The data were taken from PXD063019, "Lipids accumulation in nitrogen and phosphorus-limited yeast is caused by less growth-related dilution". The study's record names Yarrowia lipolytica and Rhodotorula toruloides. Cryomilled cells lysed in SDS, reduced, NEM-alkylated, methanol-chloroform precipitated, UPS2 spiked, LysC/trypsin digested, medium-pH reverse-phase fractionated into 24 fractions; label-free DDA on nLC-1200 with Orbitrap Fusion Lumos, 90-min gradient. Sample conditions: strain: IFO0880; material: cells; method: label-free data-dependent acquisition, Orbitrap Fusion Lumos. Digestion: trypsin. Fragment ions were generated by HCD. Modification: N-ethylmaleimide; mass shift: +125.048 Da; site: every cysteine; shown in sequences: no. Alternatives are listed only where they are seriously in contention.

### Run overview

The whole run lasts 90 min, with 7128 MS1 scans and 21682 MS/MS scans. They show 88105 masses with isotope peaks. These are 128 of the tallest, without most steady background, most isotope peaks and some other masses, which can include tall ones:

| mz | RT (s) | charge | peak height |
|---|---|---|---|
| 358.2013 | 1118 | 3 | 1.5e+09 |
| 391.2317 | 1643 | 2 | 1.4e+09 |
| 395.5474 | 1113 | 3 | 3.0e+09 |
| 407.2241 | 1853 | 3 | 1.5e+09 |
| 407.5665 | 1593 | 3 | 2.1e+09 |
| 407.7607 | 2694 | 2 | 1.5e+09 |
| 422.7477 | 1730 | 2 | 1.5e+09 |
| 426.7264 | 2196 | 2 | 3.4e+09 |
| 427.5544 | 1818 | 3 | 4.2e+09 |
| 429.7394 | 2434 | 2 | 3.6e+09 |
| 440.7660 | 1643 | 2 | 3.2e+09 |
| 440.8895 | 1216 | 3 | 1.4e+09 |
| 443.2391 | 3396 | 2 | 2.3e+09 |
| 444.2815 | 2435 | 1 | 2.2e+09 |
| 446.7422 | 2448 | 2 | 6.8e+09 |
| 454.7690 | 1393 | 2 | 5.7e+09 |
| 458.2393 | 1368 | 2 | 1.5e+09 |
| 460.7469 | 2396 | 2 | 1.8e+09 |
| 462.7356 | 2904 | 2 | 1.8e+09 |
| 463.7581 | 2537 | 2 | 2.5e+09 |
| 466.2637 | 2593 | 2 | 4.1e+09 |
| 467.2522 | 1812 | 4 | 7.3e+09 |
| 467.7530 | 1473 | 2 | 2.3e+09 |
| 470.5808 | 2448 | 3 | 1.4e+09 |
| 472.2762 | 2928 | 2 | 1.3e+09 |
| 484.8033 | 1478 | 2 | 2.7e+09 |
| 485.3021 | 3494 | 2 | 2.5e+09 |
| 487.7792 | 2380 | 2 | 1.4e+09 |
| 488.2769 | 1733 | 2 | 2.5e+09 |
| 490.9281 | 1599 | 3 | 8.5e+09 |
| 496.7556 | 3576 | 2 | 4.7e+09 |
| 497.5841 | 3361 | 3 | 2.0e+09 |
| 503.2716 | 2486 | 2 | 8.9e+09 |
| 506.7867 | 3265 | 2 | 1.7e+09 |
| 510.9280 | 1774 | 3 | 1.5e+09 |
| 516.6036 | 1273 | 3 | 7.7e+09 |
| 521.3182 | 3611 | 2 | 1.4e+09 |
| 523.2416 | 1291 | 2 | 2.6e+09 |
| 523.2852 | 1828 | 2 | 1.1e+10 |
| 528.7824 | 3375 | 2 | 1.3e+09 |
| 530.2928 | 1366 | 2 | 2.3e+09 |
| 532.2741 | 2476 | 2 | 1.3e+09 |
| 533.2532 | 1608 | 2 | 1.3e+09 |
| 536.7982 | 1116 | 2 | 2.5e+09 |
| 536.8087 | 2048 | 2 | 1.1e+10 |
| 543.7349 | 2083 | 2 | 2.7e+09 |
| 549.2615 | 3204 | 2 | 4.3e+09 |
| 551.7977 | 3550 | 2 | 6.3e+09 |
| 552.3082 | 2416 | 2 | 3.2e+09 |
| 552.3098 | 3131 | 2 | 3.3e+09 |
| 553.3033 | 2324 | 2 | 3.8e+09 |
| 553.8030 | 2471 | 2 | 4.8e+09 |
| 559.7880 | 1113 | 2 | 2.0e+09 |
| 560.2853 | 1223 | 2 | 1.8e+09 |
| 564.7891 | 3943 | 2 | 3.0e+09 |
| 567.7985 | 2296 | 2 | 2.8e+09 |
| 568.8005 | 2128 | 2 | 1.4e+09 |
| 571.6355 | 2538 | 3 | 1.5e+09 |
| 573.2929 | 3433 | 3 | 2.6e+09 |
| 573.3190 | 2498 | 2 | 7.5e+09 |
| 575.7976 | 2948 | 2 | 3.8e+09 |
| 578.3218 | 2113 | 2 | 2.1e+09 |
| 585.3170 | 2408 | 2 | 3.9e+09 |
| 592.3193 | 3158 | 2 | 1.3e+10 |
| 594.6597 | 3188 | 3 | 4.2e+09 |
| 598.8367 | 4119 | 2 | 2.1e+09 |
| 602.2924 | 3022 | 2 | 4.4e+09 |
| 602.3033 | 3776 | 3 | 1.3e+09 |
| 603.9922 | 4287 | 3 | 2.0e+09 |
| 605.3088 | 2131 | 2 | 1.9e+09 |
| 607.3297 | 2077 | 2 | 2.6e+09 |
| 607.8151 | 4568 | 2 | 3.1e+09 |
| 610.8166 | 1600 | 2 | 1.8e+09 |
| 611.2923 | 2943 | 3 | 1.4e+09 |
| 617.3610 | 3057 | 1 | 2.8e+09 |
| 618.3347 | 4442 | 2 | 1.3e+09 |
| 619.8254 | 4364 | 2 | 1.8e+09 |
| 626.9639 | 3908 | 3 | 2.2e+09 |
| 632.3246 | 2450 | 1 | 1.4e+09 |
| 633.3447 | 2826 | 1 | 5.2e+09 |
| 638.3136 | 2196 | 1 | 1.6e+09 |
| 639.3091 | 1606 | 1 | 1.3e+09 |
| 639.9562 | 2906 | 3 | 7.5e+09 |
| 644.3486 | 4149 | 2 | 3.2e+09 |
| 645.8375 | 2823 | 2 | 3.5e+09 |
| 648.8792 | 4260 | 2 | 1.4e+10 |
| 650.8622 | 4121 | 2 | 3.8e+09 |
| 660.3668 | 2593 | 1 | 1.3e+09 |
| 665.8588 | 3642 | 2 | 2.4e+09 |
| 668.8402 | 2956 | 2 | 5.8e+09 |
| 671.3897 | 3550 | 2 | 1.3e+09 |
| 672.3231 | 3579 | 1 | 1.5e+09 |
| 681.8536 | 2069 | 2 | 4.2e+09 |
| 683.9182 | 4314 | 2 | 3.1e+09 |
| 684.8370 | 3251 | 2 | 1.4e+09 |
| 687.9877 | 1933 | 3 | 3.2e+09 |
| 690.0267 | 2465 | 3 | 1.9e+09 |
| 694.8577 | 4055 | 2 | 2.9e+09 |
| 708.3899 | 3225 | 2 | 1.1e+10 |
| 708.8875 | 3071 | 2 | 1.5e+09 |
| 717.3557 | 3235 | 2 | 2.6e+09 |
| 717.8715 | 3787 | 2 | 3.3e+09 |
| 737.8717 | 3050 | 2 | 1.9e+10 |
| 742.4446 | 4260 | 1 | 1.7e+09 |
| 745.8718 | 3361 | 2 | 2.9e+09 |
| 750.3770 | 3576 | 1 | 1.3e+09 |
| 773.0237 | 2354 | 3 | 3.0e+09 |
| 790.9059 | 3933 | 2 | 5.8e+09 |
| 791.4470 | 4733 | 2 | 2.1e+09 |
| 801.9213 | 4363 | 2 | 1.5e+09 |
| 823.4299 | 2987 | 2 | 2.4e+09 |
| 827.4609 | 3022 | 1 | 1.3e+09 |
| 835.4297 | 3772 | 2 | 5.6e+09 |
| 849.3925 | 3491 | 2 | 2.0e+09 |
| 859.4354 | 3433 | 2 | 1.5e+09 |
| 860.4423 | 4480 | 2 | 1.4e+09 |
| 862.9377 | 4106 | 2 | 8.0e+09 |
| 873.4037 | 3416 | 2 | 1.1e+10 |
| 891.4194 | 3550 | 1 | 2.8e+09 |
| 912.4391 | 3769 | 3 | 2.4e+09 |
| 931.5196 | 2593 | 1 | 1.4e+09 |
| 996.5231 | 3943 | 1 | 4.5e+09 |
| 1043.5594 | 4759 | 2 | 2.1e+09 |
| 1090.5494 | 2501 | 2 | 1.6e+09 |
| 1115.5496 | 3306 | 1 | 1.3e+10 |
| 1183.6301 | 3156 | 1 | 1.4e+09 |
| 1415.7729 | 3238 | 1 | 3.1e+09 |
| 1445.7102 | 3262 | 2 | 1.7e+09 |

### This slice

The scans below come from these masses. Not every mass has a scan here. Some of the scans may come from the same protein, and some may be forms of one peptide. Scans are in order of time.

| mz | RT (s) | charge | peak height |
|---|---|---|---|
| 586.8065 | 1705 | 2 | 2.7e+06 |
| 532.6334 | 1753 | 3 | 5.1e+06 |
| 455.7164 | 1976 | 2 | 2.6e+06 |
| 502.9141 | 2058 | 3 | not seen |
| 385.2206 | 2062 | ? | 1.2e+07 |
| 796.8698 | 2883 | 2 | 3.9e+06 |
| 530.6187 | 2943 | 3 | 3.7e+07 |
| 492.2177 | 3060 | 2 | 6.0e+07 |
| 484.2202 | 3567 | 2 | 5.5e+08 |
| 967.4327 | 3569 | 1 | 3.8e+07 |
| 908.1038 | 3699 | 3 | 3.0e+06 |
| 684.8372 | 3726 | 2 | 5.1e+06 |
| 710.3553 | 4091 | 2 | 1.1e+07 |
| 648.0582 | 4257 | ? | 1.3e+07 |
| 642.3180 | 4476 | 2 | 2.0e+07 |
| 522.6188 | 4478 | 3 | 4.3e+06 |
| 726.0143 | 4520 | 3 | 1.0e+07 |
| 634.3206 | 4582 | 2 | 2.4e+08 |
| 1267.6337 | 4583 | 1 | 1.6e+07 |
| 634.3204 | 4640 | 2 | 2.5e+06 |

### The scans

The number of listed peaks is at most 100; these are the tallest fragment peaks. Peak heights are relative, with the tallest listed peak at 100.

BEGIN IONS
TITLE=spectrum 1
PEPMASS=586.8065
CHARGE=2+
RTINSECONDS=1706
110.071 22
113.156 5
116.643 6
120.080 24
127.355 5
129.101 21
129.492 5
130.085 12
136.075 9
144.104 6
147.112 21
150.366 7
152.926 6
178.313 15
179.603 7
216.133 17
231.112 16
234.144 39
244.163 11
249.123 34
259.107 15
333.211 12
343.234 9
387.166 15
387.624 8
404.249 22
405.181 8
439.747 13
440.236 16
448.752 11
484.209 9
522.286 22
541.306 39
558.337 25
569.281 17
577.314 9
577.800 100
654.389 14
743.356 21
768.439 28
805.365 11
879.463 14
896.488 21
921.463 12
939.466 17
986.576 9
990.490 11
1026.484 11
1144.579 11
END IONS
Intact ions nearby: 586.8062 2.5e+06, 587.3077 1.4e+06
Annotation:
ion	m/z
imm(H)	110.071
imm(F)	120.080
y1-H2O	129.101
y1-NH3	130.085
y1	147.112
y2-H2O	216.133
y2	234.144
a2	249.123
b2-H2O	259.107
y3	333.211
b3-H2O	387.166
y4	404.249
b3	405.181
y8-H2O^2	439.747
y8-NH3^2	440.236
y8^2	448.752
y9^2	522.286
y5	541.306
precursor-H2O^2	577.800
y6	654.389
y7	768.439
y8-NH3	879.463
y8	896.488
b8-H2O	921.463
b8	939.466
b9	1026.484
Candidate: EFQNLHAVSK (confidence 99%)
Source protein: Glycogen [starch] synthase (AAT19DRAFT_9596, A0A2T0A2L6)

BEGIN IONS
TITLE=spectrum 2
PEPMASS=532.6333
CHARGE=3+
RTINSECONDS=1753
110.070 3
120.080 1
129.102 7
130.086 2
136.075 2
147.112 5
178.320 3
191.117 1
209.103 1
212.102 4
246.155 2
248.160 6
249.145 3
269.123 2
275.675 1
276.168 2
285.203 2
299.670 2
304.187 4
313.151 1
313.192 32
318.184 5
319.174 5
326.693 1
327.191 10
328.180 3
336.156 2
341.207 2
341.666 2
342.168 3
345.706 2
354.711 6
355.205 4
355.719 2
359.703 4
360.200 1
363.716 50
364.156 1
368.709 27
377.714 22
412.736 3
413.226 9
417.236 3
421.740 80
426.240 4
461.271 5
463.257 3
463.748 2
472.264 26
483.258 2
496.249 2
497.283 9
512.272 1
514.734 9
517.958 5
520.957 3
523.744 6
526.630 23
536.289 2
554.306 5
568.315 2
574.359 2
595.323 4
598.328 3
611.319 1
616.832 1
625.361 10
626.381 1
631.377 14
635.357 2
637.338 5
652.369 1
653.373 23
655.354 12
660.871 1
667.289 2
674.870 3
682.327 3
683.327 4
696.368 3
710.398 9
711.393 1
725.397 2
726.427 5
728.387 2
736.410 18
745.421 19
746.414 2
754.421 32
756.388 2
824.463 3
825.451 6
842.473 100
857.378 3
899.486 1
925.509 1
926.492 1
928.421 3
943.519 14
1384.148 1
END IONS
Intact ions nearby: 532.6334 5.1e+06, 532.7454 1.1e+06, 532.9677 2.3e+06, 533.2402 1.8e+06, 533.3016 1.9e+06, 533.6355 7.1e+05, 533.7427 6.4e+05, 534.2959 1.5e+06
Annotation:
ion	m/z
y1-H2O	129.102
y1-NH3	130.086
y1	147.112
PN internal	212.102
y2	248.160
b4^2	249.145
PNG internal	269.123
b2	285.203
TPN internal	313.151
b6-H2O^2	318.184
b6^2	327.191
b7-H2O^2	368.709
b7^2	377.714
y8-H2O^2	412.736
y8-NH3^2	413.226
b8-H2O^2	417.236
y8^2	421.740
b8^2	426.240
y4	461.271
y9-H2O^2	463.257
y9-NH3^2	463.748
y9^2	472.264
b9^2	483.258
PNGLN internal	496.249
b4	497.283
precursor-H2O^3	526.630
b5-H2O	536.289
b5	554.306
b11^2	568.315
y5	574.359
PNGLNV internal	595.323
y6	631.377
b6-H2O	635.357
b6	653.373
b13^2	674.870
y14-H2O^2	711.393
b14^2	725.397
a7	726.427
y7-NH3	728.387
b7-H2O	736.410
y7	745.421
b7	754.421
y8-H2O	824.463
y8-NH3	825.451
y8	842.473
y9-H2O	925.509
y9-NH3	926.492
y9	943.519
Candidate: RKPDGVTPNGLNVTK (confidence 99%)
Source protein: Glycogen [starch] synthase (AAT19DRAFT_9596, A0A2T0A2L6)

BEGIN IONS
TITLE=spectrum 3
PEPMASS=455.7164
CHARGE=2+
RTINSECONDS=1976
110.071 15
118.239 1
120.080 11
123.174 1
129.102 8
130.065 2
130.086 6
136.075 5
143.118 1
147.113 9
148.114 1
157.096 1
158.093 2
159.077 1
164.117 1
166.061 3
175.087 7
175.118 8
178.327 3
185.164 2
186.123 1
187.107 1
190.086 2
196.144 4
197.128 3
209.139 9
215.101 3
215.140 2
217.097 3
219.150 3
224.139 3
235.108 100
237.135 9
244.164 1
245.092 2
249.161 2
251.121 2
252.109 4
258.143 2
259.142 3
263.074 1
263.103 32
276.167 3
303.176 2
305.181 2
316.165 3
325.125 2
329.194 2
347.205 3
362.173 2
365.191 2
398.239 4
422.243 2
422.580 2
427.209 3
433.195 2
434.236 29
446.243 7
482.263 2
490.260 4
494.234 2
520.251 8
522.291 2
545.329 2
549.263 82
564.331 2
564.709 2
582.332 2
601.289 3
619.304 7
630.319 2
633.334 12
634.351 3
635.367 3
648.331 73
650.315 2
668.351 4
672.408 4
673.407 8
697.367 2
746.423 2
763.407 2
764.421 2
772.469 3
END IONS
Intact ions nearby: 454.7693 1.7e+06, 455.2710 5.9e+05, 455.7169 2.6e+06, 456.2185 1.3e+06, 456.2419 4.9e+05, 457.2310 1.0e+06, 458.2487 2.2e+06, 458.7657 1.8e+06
Annotation:
ion	m/z
imm(F)	120.080
y1-NH3	158.093
SA internal	159.077
y1	175.118
VD-CO internal	187.107
VD internal	215.101
a2	235.108
b2-H2O	245.092
y2-NH3	259.142
b2	263.103
y2	276.167
y3-H2O	329.194
y3	347.205
b3	362.173
y4	434.236
y5	549.263
y6-H2O	630.319
y6	648.331
Candidate: DFVDSATR (confidence 99%)
Source protein: 40S ribosomal protein S3 (Rt10032_c19g6211, A0A511KRP3)

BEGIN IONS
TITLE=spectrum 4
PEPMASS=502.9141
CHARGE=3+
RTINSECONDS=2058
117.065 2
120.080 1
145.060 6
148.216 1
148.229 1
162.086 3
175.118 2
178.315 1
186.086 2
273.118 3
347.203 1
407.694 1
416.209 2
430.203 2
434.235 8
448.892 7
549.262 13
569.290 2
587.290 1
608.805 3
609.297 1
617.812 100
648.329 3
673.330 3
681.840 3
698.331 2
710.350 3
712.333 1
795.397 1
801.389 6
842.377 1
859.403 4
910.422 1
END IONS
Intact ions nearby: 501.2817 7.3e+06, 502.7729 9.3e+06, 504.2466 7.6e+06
Compared with scan 3, the neutral mass is about 596.30 Da heavier. Recurring here: that scan's y1, y3, y4, y5 and y6. Moved by the same mass: that scan's b2 to 859.403 (b8 here).
Annotation:
ion	m/z
a2	117.065
imm(F)	120.080
b2	145.060
y1	175.118
GQ internal	186.086
b3	273.118
y3	347.203
b8^2	430.203
y4	434.235
y5	549.262
y10^2	569.290
PARDF internal	587.290
y11-H2O^2	608.805
y11-NH3^2	609.297
y11^2	617.812
y6	648.329
y12-NH3^2	673.330
y12^2	681.840
y13^2	710.350
b7	712.333
y7	795.397
b8-NH3	842.377
b8	859.403
y8	910.422
Candidate: SGQPARDFVDSATR (confidence 99%)
Source protein: 40S ribosomal protein S3 (Rt10032_c19g6211, A0A511KRP3)

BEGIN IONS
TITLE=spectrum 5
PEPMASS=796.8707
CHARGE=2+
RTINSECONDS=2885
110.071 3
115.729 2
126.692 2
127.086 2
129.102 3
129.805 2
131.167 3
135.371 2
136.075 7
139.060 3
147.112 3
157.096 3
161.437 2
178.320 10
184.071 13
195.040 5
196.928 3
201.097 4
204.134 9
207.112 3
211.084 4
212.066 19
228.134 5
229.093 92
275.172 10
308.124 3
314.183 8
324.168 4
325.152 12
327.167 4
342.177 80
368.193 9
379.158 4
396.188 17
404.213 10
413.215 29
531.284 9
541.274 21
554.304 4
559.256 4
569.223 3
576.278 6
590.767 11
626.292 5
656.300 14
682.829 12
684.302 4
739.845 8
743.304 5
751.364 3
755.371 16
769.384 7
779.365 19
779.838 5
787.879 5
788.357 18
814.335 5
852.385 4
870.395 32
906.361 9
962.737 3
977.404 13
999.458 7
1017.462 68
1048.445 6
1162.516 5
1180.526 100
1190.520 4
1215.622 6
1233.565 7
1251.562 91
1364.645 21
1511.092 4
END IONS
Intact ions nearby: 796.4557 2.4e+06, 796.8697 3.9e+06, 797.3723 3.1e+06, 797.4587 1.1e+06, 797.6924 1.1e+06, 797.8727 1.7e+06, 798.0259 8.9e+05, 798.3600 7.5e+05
Annotation:
ion	m/z
imm(H)	110.071
y1-H2O	129.102
imm(Y)	136.075
y1	147.112
a2	201.097
y2	204.134
b2-H2O	211.084
b2-NH3	212.066
NL internal	228.134
b2	229.093
y3	275.172
a3	314.183
b3-H2O	324.168
b3-NH3	325.152
b3	342.177
b4-NH3	396.188
y4	404.213
b4	413.215
y5	541.274
b5-NH3	559.256
b5	576.278
y10^2	590.767
y6	656.300
y12^2	682.829
y13^2	739.845
y7	755.371
precursor-NH3^2	788.357
y8-H2O	852.385
y8	870.395
y9-H2O	999.458
y9	1017.462
y10-H2O	1162.516
y10	1180.526
y11	1251.562
y12	1364.645
Candidate: NNLAYFDVDHEAGK (confidence 99%)
Source protein: Glycogen [starch] synthase (AAT19DRAFT_9596, A0A2T0A2L6)

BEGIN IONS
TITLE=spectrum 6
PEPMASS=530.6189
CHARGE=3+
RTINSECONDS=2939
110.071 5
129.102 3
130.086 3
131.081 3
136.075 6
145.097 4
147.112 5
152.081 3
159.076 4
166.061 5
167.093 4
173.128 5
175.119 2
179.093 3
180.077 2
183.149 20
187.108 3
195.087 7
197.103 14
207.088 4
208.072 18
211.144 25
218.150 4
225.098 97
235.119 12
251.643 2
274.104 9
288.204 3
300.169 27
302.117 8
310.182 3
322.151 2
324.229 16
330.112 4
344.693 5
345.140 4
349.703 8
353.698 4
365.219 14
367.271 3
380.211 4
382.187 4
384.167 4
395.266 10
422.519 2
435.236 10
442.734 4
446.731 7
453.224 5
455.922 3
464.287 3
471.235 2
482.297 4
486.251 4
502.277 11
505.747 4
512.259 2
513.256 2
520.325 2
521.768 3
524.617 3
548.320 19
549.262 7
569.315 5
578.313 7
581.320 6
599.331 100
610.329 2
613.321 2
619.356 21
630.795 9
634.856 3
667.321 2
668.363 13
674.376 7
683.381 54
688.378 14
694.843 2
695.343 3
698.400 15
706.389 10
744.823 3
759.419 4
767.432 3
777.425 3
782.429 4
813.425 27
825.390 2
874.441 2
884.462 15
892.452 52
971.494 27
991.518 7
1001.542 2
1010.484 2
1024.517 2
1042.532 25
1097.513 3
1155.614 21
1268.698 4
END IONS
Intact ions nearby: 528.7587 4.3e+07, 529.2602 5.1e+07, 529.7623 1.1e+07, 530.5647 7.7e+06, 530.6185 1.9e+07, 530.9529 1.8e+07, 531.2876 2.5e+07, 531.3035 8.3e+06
Annotation:
ion	m/z
imm(H)	110.071
y1-H2O	129.102
y1-NH3	130.086
AS-CO internal	131.081
y1	147.112
AS internal	159.076
PL-CO internal	183.149
a2	197.103
b2-H2O	207.088
PL internal	211.144
y2	218.150
b2	225.098
HP internal	235.119
y4^2	251.643
SAD internal	274.104
y5^2	300.169
b6^2	310.182
b3	322.151
PLL internal	324.229
b7-H2O^2	344.693
ASAD internal	345.140
y6^2	349.703
b7^2	353.698
y3	365.219
b8-H2O^2	380.211
PHF internal	382.187
PLLA internal	395.266
b4	435.236
y8^2	442.734
b9^2	446.731
PHFA internal	453.224
y13^3	455.922
PLLAS internal	482.297
y9^2	486.251
y4	502.277
y10-NH3^2	513.256
a5	520.325
y10^2	521.768
precursor-H2O^3	524.617
b5	548.320
y11^2	578.313
y5	599.331
b12^2	613.321
b6	619.356
y12^2	634.856
y13-H2O^2	674.376
y13^2	683.381
b7-H2O	688.378
y6	698.400
b7	706.389
b8-H2O	759.419
b8	777.425
y7	813.425
b9-H2O	874.441
y8	884.462
b9	892.452
y9	971.494
b10	991.518
y10-H2O	1024.517
y10	1042.532
y11	1155.614
y12	1268.698
Candidate: SHPLLASADVPHFAK (confidence 99%)
Source protein: BY PROTMAP: gi|647400045|emb|CDR45150.1| RHTO0S10e05556g1_1 [Rhodosporidium toruloides] (FGENESH: predicted gene_6.174, A0A0K3CJP9)

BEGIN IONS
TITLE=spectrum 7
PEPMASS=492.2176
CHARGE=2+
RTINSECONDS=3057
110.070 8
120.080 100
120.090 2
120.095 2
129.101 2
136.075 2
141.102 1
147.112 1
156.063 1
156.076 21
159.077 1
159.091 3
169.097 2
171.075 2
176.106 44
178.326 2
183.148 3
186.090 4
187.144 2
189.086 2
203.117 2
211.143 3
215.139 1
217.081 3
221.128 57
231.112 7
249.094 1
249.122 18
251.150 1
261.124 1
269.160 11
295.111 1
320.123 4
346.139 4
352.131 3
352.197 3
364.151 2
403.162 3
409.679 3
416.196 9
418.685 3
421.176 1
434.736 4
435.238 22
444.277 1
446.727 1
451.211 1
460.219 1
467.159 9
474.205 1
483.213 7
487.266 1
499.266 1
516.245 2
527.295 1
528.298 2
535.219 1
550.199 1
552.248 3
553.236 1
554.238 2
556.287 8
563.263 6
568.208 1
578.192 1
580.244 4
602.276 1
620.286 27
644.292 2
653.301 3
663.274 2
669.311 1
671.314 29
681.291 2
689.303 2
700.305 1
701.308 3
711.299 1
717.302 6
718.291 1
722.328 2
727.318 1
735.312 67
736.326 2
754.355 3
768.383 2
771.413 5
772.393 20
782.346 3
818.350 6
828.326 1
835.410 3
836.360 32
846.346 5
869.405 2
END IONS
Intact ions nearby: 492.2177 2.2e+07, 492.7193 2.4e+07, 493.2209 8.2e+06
Annotation:
ion	m/z
imm(H)	110.070
imm(F)	120.080
y1	156.076
TD-CO internal	189.086
TD internal	217.081
a2	221.128
b2-H2O	231.112
b2	249.122
y2-H2O	251.150
M(+15.99)L internal	261.124
y2	269.160
FM(+15.99) internal	295.111
DGF internal	320.123
b3-H2O	346.139
GFM(+15.99) internal	352.131
y3-CH4SO	352.197
b3	364.151
b4-H2O	403.162
y7-H2O^2	409.679
y3	416.196
y7^2	418.685
b4	421.176
precursor-CH4SO^2	460.219
DGFM(+15.99) internal	467.159
precursor-H2O^2	483.213
y4-CH4SO	499.266
y5-CH4SO	556.287
y4	563.263
y5	620.286
y6-CH4SO	671.314
y6-H2O	717.302
y6	735.312
y7-H2O	818.350
y7	836.360
Candidate: FTDGFM(+15.99)LH (confidence 99%)
Source protein: 40S ribosomal protein S3 (Rt10032_c19g6211, A0A511KRP3)

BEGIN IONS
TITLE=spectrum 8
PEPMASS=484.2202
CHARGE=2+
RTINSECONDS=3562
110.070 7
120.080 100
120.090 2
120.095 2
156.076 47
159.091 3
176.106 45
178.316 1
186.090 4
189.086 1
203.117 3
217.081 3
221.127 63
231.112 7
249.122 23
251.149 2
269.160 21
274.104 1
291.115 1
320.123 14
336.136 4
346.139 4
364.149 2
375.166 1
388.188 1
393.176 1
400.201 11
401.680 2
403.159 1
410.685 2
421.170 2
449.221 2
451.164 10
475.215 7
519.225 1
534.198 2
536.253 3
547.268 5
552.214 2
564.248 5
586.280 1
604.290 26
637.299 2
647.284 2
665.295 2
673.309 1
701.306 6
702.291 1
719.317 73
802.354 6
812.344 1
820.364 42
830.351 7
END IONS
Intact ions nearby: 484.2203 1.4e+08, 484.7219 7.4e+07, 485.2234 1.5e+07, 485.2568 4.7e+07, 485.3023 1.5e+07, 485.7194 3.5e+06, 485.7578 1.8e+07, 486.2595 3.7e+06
Relative to scan 7, the neutral mass is about 15.99 Da lighter. Shared peaks include scan 7's b2, b3, b4, y1 and y2. Moved by the same mass: that scan's y3 to 400.201, y4 to 547.268, y5 to 604.290, y6 to 719.317, y7 to 820.364.
Annotation:
ion	m/z
imm(H)	110.070
imm(F)	120.080
y1	156.076
TD-CO internal	189.086
TD internal	217.081
a2	221.127
b2-H2O	231.112
b2	249.122
y2-H2O	251.149
y2	269.160
TDG internal	274.104
DGF internal	320.123
GFM internal	336.136
b3-H2O	346.139
b3	364.149
a4	393.176
y3	400.201
y7-H2O^2	401.680
b4-H2O	403.159
y7^2	410.685
b4	421.170
GFML internal	449.221
DGFM internal	451.164
precursor-H2O^2	475.215
y4	547.268
y5	604.290
y6-H2O	701.306
y6	719.317
y7-H2O	802.354
y7	820.364
Candidate: FTDGFMLH (confidence 99%)
Source protein: 40S ribosomal protein S3 (Rt10032_c19g6211, A0A511KRP3)

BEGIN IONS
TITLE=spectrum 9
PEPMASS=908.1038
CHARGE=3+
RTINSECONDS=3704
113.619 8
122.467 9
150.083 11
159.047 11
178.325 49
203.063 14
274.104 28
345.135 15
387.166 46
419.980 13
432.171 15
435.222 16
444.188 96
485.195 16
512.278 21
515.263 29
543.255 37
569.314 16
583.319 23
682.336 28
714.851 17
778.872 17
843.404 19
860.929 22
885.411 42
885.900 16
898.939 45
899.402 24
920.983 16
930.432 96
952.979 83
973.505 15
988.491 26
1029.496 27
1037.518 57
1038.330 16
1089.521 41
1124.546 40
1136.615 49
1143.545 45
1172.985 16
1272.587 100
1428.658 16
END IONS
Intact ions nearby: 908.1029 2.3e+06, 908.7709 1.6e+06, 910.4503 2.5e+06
Annotation:
ion	m/z
b2	203.063
b3	274.104
b4	345.135
b5	432.171
y7^2	435.222
y16^2	860.929
y18-CH4SO^2	920.983
y18^2	952.979
y19^2	988.491
y9	1037.518
y21^2	1089.521
y10	1124.546
Candidate: SDAASLDSAPSPATLDVSPAPEAM(+15.99)LHR (confidence 90%)
Source protein: BY PROTMAP: gi|647400045|emb|CDR45150.1| RHTO0S10e05556g1_1 [Rhodosporidium toruloides] (FGENESH: predicted gene_6.174, A0A0K3CJP9)

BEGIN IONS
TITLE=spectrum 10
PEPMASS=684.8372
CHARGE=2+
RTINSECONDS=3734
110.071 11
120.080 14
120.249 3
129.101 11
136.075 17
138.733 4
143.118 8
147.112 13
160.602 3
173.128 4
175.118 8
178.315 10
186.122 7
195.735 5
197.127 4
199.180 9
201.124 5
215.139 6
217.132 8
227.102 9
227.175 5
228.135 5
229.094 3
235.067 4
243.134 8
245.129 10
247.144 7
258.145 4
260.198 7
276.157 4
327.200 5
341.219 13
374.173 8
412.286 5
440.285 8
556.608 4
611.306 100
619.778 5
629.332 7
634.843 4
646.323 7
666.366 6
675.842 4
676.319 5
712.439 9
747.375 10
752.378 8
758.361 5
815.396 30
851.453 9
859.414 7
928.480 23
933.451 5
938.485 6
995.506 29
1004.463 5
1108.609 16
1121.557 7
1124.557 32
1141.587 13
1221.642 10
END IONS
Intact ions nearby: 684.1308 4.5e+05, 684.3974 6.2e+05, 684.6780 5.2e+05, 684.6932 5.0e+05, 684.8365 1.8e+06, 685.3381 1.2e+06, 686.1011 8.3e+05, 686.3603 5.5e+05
Annotation:
ion	m/z
imm(F)	120.080
y1-H2O	129.101
imm(Y)	136.075
y1	147.112
EL-CO internal	215.139
a2	217.132
PE internal	227.102
EL internal	243.134
b2	245.129
y2-H2O	258.145
y2	276.157
b3	374.173
y11^2	611.306
precursor-H2O^2	675.842
precursor-NH3^2	676.319
y6	752.378
y7	851.453
b8	859.414
y8	938.485
y9	995.506
b9-H2O	1004.463
y10	1124.557
Candidate: FPEGSVELYAEK (confidence 99%)
Source protein: 40S ribosomal protein S3 (Rt10032_c19g6211, A0A511KRP3)

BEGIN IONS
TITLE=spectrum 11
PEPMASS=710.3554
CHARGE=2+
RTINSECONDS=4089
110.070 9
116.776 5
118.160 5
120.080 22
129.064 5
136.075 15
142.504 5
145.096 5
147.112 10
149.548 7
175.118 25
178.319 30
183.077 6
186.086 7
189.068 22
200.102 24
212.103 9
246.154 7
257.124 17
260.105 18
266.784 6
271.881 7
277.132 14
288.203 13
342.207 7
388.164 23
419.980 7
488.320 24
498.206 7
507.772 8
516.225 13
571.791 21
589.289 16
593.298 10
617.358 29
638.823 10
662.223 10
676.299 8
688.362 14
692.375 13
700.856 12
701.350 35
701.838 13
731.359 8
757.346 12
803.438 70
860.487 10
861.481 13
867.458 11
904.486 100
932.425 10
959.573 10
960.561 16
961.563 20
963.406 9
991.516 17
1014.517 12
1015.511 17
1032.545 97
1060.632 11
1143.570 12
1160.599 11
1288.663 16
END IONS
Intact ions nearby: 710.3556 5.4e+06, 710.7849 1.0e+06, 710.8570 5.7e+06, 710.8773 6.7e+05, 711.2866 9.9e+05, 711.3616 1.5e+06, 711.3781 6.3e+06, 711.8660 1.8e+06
Annotation:
ion	m/z
GA internal	129.064
y1	175.118
b2	189.068
AQ internal	200.102
QQ internal	257.124
b3	260.105
y2	288.203
b4	388.164
y4	488.320
b5-H2O	498.206
y8-H2O^2	507.772
b5	516.225
y9-H2O^2	571.791
y5	617.358
precursor-H2O^2	701.350
precursor-NH3^2	701.838
y6	803.438
y7	904.486
y8-NH3	1015.511
y8	1032.545
y9-NH3	1143.570
y9	1160.599
y11	1288.663
Candidate: MGAQQTWESLIR (confidence 99%)
Source protein: Glycogen [starch] synthase (AAT19DRAFT_9596, A0A2T0A2L6)

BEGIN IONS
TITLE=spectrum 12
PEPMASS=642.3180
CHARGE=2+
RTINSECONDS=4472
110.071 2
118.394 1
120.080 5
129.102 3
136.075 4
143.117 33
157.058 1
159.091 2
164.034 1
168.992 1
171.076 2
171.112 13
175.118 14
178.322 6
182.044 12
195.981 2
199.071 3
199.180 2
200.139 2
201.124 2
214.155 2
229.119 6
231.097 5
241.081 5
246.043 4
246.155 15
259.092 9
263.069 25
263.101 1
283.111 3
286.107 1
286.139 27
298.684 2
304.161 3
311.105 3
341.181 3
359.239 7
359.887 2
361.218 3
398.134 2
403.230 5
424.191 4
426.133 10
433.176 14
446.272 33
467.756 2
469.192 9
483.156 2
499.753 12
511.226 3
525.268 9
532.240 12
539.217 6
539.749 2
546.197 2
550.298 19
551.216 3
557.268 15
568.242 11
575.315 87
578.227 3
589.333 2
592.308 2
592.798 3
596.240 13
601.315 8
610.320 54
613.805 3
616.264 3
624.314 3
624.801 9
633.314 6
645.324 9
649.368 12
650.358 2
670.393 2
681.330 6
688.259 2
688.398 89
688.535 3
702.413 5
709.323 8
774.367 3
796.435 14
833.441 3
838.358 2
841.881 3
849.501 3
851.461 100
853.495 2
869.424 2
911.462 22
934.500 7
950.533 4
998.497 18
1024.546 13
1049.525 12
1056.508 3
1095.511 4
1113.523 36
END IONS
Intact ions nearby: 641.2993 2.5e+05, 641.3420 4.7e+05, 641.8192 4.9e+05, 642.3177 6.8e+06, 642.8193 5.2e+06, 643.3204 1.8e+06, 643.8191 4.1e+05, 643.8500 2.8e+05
Annotation:
ion	m/z
imm(Y)	136.075
a2	143.117
b2	171.112
y1	175.118
SL internal	201.124
LD internal	229.119
y2	246.155
DM(+15.99) internal	263.069
M(+15.99)Y-CO internal	283.111
b3	286.139
M(+15.99)Y internal	311.105
y3	359.239
M(+15.99)YI internal	424.191
DM(+15.99)Y internal	426.133
b4	433.176
y4	446.272
y8-CH4SO^2	467.756
y8^2	499.753
y9-CH4SO^2	525.268
b5-CH4SO	532.240
LDM(+15.99)Y internal	539.217
y9^2	557.268
a5	568.242
y5	575.315
b5-H2O	578.227
b5	596.240
precursor-CH4SO^2	610.320
y10^2	613.805
precursor-H2O^2	633.314
b6-CH4SO	645.324
y6-H2O	670.393
a6	681.330
y6	688.398
b6	709.323
b7-CH4SO	774.367
b7	838.358
y7	851.461
y8-CH4SO	934.500
y8	998.497
y9-CH4SO	1049.525
y9-H2O	1095.511
y9	1113.523
Candidate: GLDM(+15.99)YIESLAR (confidence 99%)
Source protein: Glycogen [starch] synthase (AAT19DRAFT_9596, A0A2T0A2L6)

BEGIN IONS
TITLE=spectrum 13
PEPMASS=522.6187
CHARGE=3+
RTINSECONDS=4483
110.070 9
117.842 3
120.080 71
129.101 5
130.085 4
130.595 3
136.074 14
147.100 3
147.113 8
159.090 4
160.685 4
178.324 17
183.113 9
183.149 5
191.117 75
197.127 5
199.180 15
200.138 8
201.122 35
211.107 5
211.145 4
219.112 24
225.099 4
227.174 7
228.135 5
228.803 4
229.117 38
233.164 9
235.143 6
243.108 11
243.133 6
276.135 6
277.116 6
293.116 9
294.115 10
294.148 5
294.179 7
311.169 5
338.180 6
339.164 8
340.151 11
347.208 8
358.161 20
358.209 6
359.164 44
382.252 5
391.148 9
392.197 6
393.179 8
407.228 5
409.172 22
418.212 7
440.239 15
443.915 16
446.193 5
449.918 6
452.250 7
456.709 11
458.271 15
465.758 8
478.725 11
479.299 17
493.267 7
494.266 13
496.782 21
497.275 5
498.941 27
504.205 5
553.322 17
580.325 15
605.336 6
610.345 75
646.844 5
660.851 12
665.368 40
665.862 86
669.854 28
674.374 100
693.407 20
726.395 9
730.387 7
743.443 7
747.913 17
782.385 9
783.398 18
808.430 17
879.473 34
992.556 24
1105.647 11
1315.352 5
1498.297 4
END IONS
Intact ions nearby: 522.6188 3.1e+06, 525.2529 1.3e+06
Annotation:
ion	m/z
imm(F)	120.080
y1-H2O	129.101
y1-NH3	130.085
imm(Y)	136.074
y1	147.113
a2	191.117
LL-CO internal	199.180
NL-CO internal	200.138
DL-CO internal	201.122
b2	219.112
LL internal	227.174
NL internal	228.135
DL internal	229.117
QN internal	243.108
FQ internal	276.135
y5^2	347.208
y7^2	440.239
y11^3	449.918
y8^2	496.782
y12^3	498.941
y9^2	553.322
y4	580.325
y10^2	610.345
y11-H2O^2	665.368
y11-NH3^2	665.862
y11^2	674.374
y5	693.407
y12^2	747.913
y6	808.430
y7	879.473
y8	992.556
y9	1105.647
Candidate: AFQNLLADLYNRK (confidence 99%)
Source protein: DNA 3'-5' helicase (FGENESH: predicted gene_14.2, A0A0K3CTP2)

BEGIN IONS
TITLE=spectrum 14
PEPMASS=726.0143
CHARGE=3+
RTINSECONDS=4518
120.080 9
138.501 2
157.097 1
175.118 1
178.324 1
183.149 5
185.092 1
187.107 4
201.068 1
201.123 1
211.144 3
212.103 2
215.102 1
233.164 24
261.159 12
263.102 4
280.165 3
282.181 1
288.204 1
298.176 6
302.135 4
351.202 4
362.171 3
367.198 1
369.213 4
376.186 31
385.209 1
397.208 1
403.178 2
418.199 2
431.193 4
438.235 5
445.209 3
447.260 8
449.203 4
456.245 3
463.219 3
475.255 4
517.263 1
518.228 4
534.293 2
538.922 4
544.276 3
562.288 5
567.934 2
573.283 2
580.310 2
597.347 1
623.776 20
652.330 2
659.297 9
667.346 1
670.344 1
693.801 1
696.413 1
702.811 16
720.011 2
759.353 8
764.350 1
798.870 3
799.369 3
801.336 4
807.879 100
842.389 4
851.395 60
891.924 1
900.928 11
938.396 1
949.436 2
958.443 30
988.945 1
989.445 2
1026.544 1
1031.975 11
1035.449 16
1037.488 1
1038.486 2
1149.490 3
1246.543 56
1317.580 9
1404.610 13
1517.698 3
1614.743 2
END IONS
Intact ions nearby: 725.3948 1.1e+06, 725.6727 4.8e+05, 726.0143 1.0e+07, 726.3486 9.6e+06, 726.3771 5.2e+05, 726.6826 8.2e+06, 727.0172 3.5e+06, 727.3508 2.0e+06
Annotation:
ion	m/z
imm(F)	120.080
SP-CO internal	157.097
y1	175.118
PL-CO internal	183.149
SP internal	185.092
VS internal	187.107
LS internal	201.123
PL internal	211.144
PN internal	212.103
DV internal	215.102
a2	233.164
b2	261.159
FD internal	263.102
SPL-H2O internal	280.165
SPL internal	298.176
DVS internal	302.135
FDV internal	362.171
PLSA internal	369.213
b3	376.186
SPLS internal	385.209
y2	403.178
a4	447.260
FDVS internal	449.203
b4	475.255
y7^2	518.228
a5	534.293
b5-H2O	544.276
b5	562.288
y4	573.283
PLSAPN internal	580.310
y9^2	623.776
y10^2	659.297
y11-H2O^2	693.801
y11^2	702.811
precursor-H2O^3	720.011
y12^2	759.353
y13-H2O^2	798.870
y13-NH3^2	799.369
y5	801.336
y13^2	807.879
y14-H2O^2	842.389
y14^2	851.395
y15-H2O^2	891.924
y15^2	900.928
y6	938.396
y16-H2O^2	949.436
y16^2	958.443
y17^2	1031.975
y7	1035.449
y8	1149.490
y9	1246.543
y10	1317.580
y11	1404.610
y12	1517.698
y13	1614.743
Candidate: IFDVSPLSAPNPHCAVCR (confidence 99%)
Source protein: Ubiquitin-activating enzyme E1-like (FGENESH: predicted gene_10.172, A0A0K3CII7)

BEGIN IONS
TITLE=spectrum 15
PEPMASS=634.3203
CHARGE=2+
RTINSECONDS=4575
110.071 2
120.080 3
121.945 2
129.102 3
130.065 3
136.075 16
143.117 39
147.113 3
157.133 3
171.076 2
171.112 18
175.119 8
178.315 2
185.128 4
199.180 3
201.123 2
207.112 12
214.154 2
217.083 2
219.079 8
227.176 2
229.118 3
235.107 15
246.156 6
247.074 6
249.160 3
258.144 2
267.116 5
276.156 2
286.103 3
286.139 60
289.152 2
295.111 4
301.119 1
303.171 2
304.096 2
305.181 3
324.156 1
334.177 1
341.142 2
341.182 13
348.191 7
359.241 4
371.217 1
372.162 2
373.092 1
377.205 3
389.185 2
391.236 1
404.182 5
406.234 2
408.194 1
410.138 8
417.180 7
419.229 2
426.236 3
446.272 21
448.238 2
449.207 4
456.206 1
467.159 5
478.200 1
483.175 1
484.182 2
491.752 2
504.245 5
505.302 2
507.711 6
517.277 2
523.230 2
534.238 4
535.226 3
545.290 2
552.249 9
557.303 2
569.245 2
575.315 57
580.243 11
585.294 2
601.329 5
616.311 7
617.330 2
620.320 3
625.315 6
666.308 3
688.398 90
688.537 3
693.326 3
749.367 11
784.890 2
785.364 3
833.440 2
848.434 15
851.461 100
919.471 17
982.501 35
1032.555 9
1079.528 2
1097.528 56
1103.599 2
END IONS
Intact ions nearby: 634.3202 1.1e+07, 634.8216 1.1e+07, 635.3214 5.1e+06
Against scan 12, the neutral mass is about 16.00 Da lighter. The peaks in common include scan 12's b3, y1, y2, y3, y4, y5, y6 and y7. Moved by the same mass, divided by the ion's charge: that scan's b4 to 417.180, b5 to 580.243, b6 to 693.326, y8 to 982.501, y8^2 to 491.752.
Annotation:
ion	m/z
imm(Y)	136.075
a2	143.117
LA-CO internal	157.133
b2	171.112
y1	175.119
LA internal	185.128
SL internal	201.123
ES internal	217.083
DM-CO internal	219.079
LD internal	229.118
y2	246.156
DM internal	247.074
a3	258.144
MY-CO internal	267.116
b3	286.139
MY internal	295.111
y3	359.241
a4	389.185
MYI internal	408.194
DMY internal	410.138
b4	417.180
y7^2	426.236
y4	446.272
y8^2	491.752
a5	552.249
y5-H2O	557.303
y5	575.315
b5	580.243
precursor-H2O^2	625.315
y6	688.398
b6	693.326
y7	851.461
y8	982.501
y9-H2O	1079.528
y9	1097.528
Candidate: GLDMYIESLAR (confidence 99%)
Source protein: Glycogen [starch] synthase (AAT19DRAFT_9596, A0A2T0A2L6)

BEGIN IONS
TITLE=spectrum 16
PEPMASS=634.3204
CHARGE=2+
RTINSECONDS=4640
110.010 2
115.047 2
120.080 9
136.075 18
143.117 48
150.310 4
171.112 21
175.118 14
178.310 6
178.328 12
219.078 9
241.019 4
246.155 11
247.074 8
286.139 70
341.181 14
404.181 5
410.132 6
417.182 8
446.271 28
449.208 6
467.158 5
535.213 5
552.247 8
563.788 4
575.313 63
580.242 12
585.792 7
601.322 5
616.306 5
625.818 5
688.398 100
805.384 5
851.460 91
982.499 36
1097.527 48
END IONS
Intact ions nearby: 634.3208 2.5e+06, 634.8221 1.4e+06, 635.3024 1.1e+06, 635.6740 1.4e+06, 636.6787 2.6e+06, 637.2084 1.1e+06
The same precursor as scan 15. Shared peaks include that scan's y1, y2, y4, y5, y6, y7, y8 and y9.
Annotation:
ion	m/z
imm(Y)	136.075
a2	143.117
b2	171.112
y1	175.118
DM-CO internal	219.078
y2	246.155
DM internal	247.074
b3	286.139
b4	417.182
y4	446.271
a5	552.247
y5	575.313
b5	580.242
y6	688.398
y7	851.460
y8	982.499
y9	1097.527
Candidate: GLDMYIESLAR (confidence 99%)
Source protein: Glycogen [starch] synthase (AAT19DRAFT_9596, A0A2T0A2L6)

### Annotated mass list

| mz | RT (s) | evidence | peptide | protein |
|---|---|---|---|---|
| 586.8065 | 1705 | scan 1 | EFQNLHAVSK | Glycogen [starch] synthase (A0A2T0A2L6) |
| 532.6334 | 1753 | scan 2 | RKPDGVTPNGLNVTK | Glycogen [starch] synthase (A0A2T0A2L6) |
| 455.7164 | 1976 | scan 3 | DFVDSATR | 40S ribosomal protein S3 (A0A511KRP3) |
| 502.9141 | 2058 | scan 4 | SGQPARDFVDSATR | 40S ribosomal protein S3 (A0A511KRP3) |
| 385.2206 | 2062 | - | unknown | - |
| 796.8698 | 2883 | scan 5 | NNLAYFDVDHEAGK | Glycogen [starch] synthase (A0A2T0A2L6) |
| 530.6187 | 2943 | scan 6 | SHPLLASADVPHFAK | BY PROTMAP: gi|647400045|emb|CDR45150.1| RHTO0S10e05556g1_1 [Rhodosporidium toruloides] (A0A0K3CJP9) |
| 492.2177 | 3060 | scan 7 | FTDGFM(+15.99)LH | 40S ribosomal protein S3 (A0A511KRP3) |
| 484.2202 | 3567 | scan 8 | FTDGFMLH | 40S ribosomal protein S3 (A0A511KRP3) |
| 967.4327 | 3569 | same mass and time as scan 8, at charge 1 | FTDGFMLH | 40S ribosomal protein S3 (A0A511KRP3) |
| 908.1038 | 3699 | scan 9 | SDAASLDSAPSPATLDVSPAPEAM(+15.99)LHR | BY PROTMAP: gi|647400045|emb|CDR45150.1| RHTO0S10e05556g1_1 [Rhodosporidium toruloides] (A0A0K3CJP9) |
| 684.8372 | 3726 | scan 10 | FPEGSVELYAEK | 40S ribosomal protein S3 (A0A511KRP3) |
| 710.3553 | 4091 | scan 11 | MGAQQTWESLIR | Glycogen [starch] synthase (A0A2T0A2L6) |
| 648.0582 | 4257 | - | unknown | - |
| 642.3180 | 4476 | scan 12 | GLDM(+15.99)YIESLAR | Glycogen [starch] synthase (A0A2T0A2L6) |
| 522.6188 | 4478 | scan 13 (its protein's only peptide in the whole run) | AFQNLLADLYNRK | DNA 3'-5' helicase (A0A0K3CTP2) (rests on one peptide) |
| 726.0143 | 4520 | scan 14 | IFDVSPLSAPNPHCAVCR | Ubiquitin-activating enzyme E1-like (A0A0K3CII7) |
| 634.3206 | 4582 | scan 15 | GLDMYIESLAR | Glycogen [starch] synthase (A0A2T0A2L6) |
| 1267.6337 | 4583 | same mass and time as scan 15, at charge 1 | GLDMYIESLAR | Glycogen [starch] synthase (A0A2T0A2L6) |
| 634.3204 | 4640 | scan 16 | GLDMYIESLAR | Glycogen [starch] synthase (A0A2T0A2L6) |

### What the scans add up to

- Scans 1, 2, 5, 11, 12, 15 and 16: 5 peptides of Glycogen [starch] synthase (AAT19DRAFT_9596, A0A2T0A2L6). These scans cover residues 221-234, 271-285, 291-300, 337-347 and 678-689 of its 755 residues.
- Scans 3, 4, 7, 8 and 10: 4 peptides of 40S ribosomal protein S3 (Rt10032_c19g6211, A0A511KRP3). These scans cover residues 81-92 and 154-175 of its 264 residues.
- Scans 6 and 9: 2 peptides of BY PROTMAP: gi|647400045|emb|CDR45150.1| RHTO0S10e05556g1_1 [Rhodosporidium toruloides] (FGENESH: predicted gene_6.174, A0A0K3CJP9). These scans cover residues 513-539 and 1757-1771 of its 2133 residues.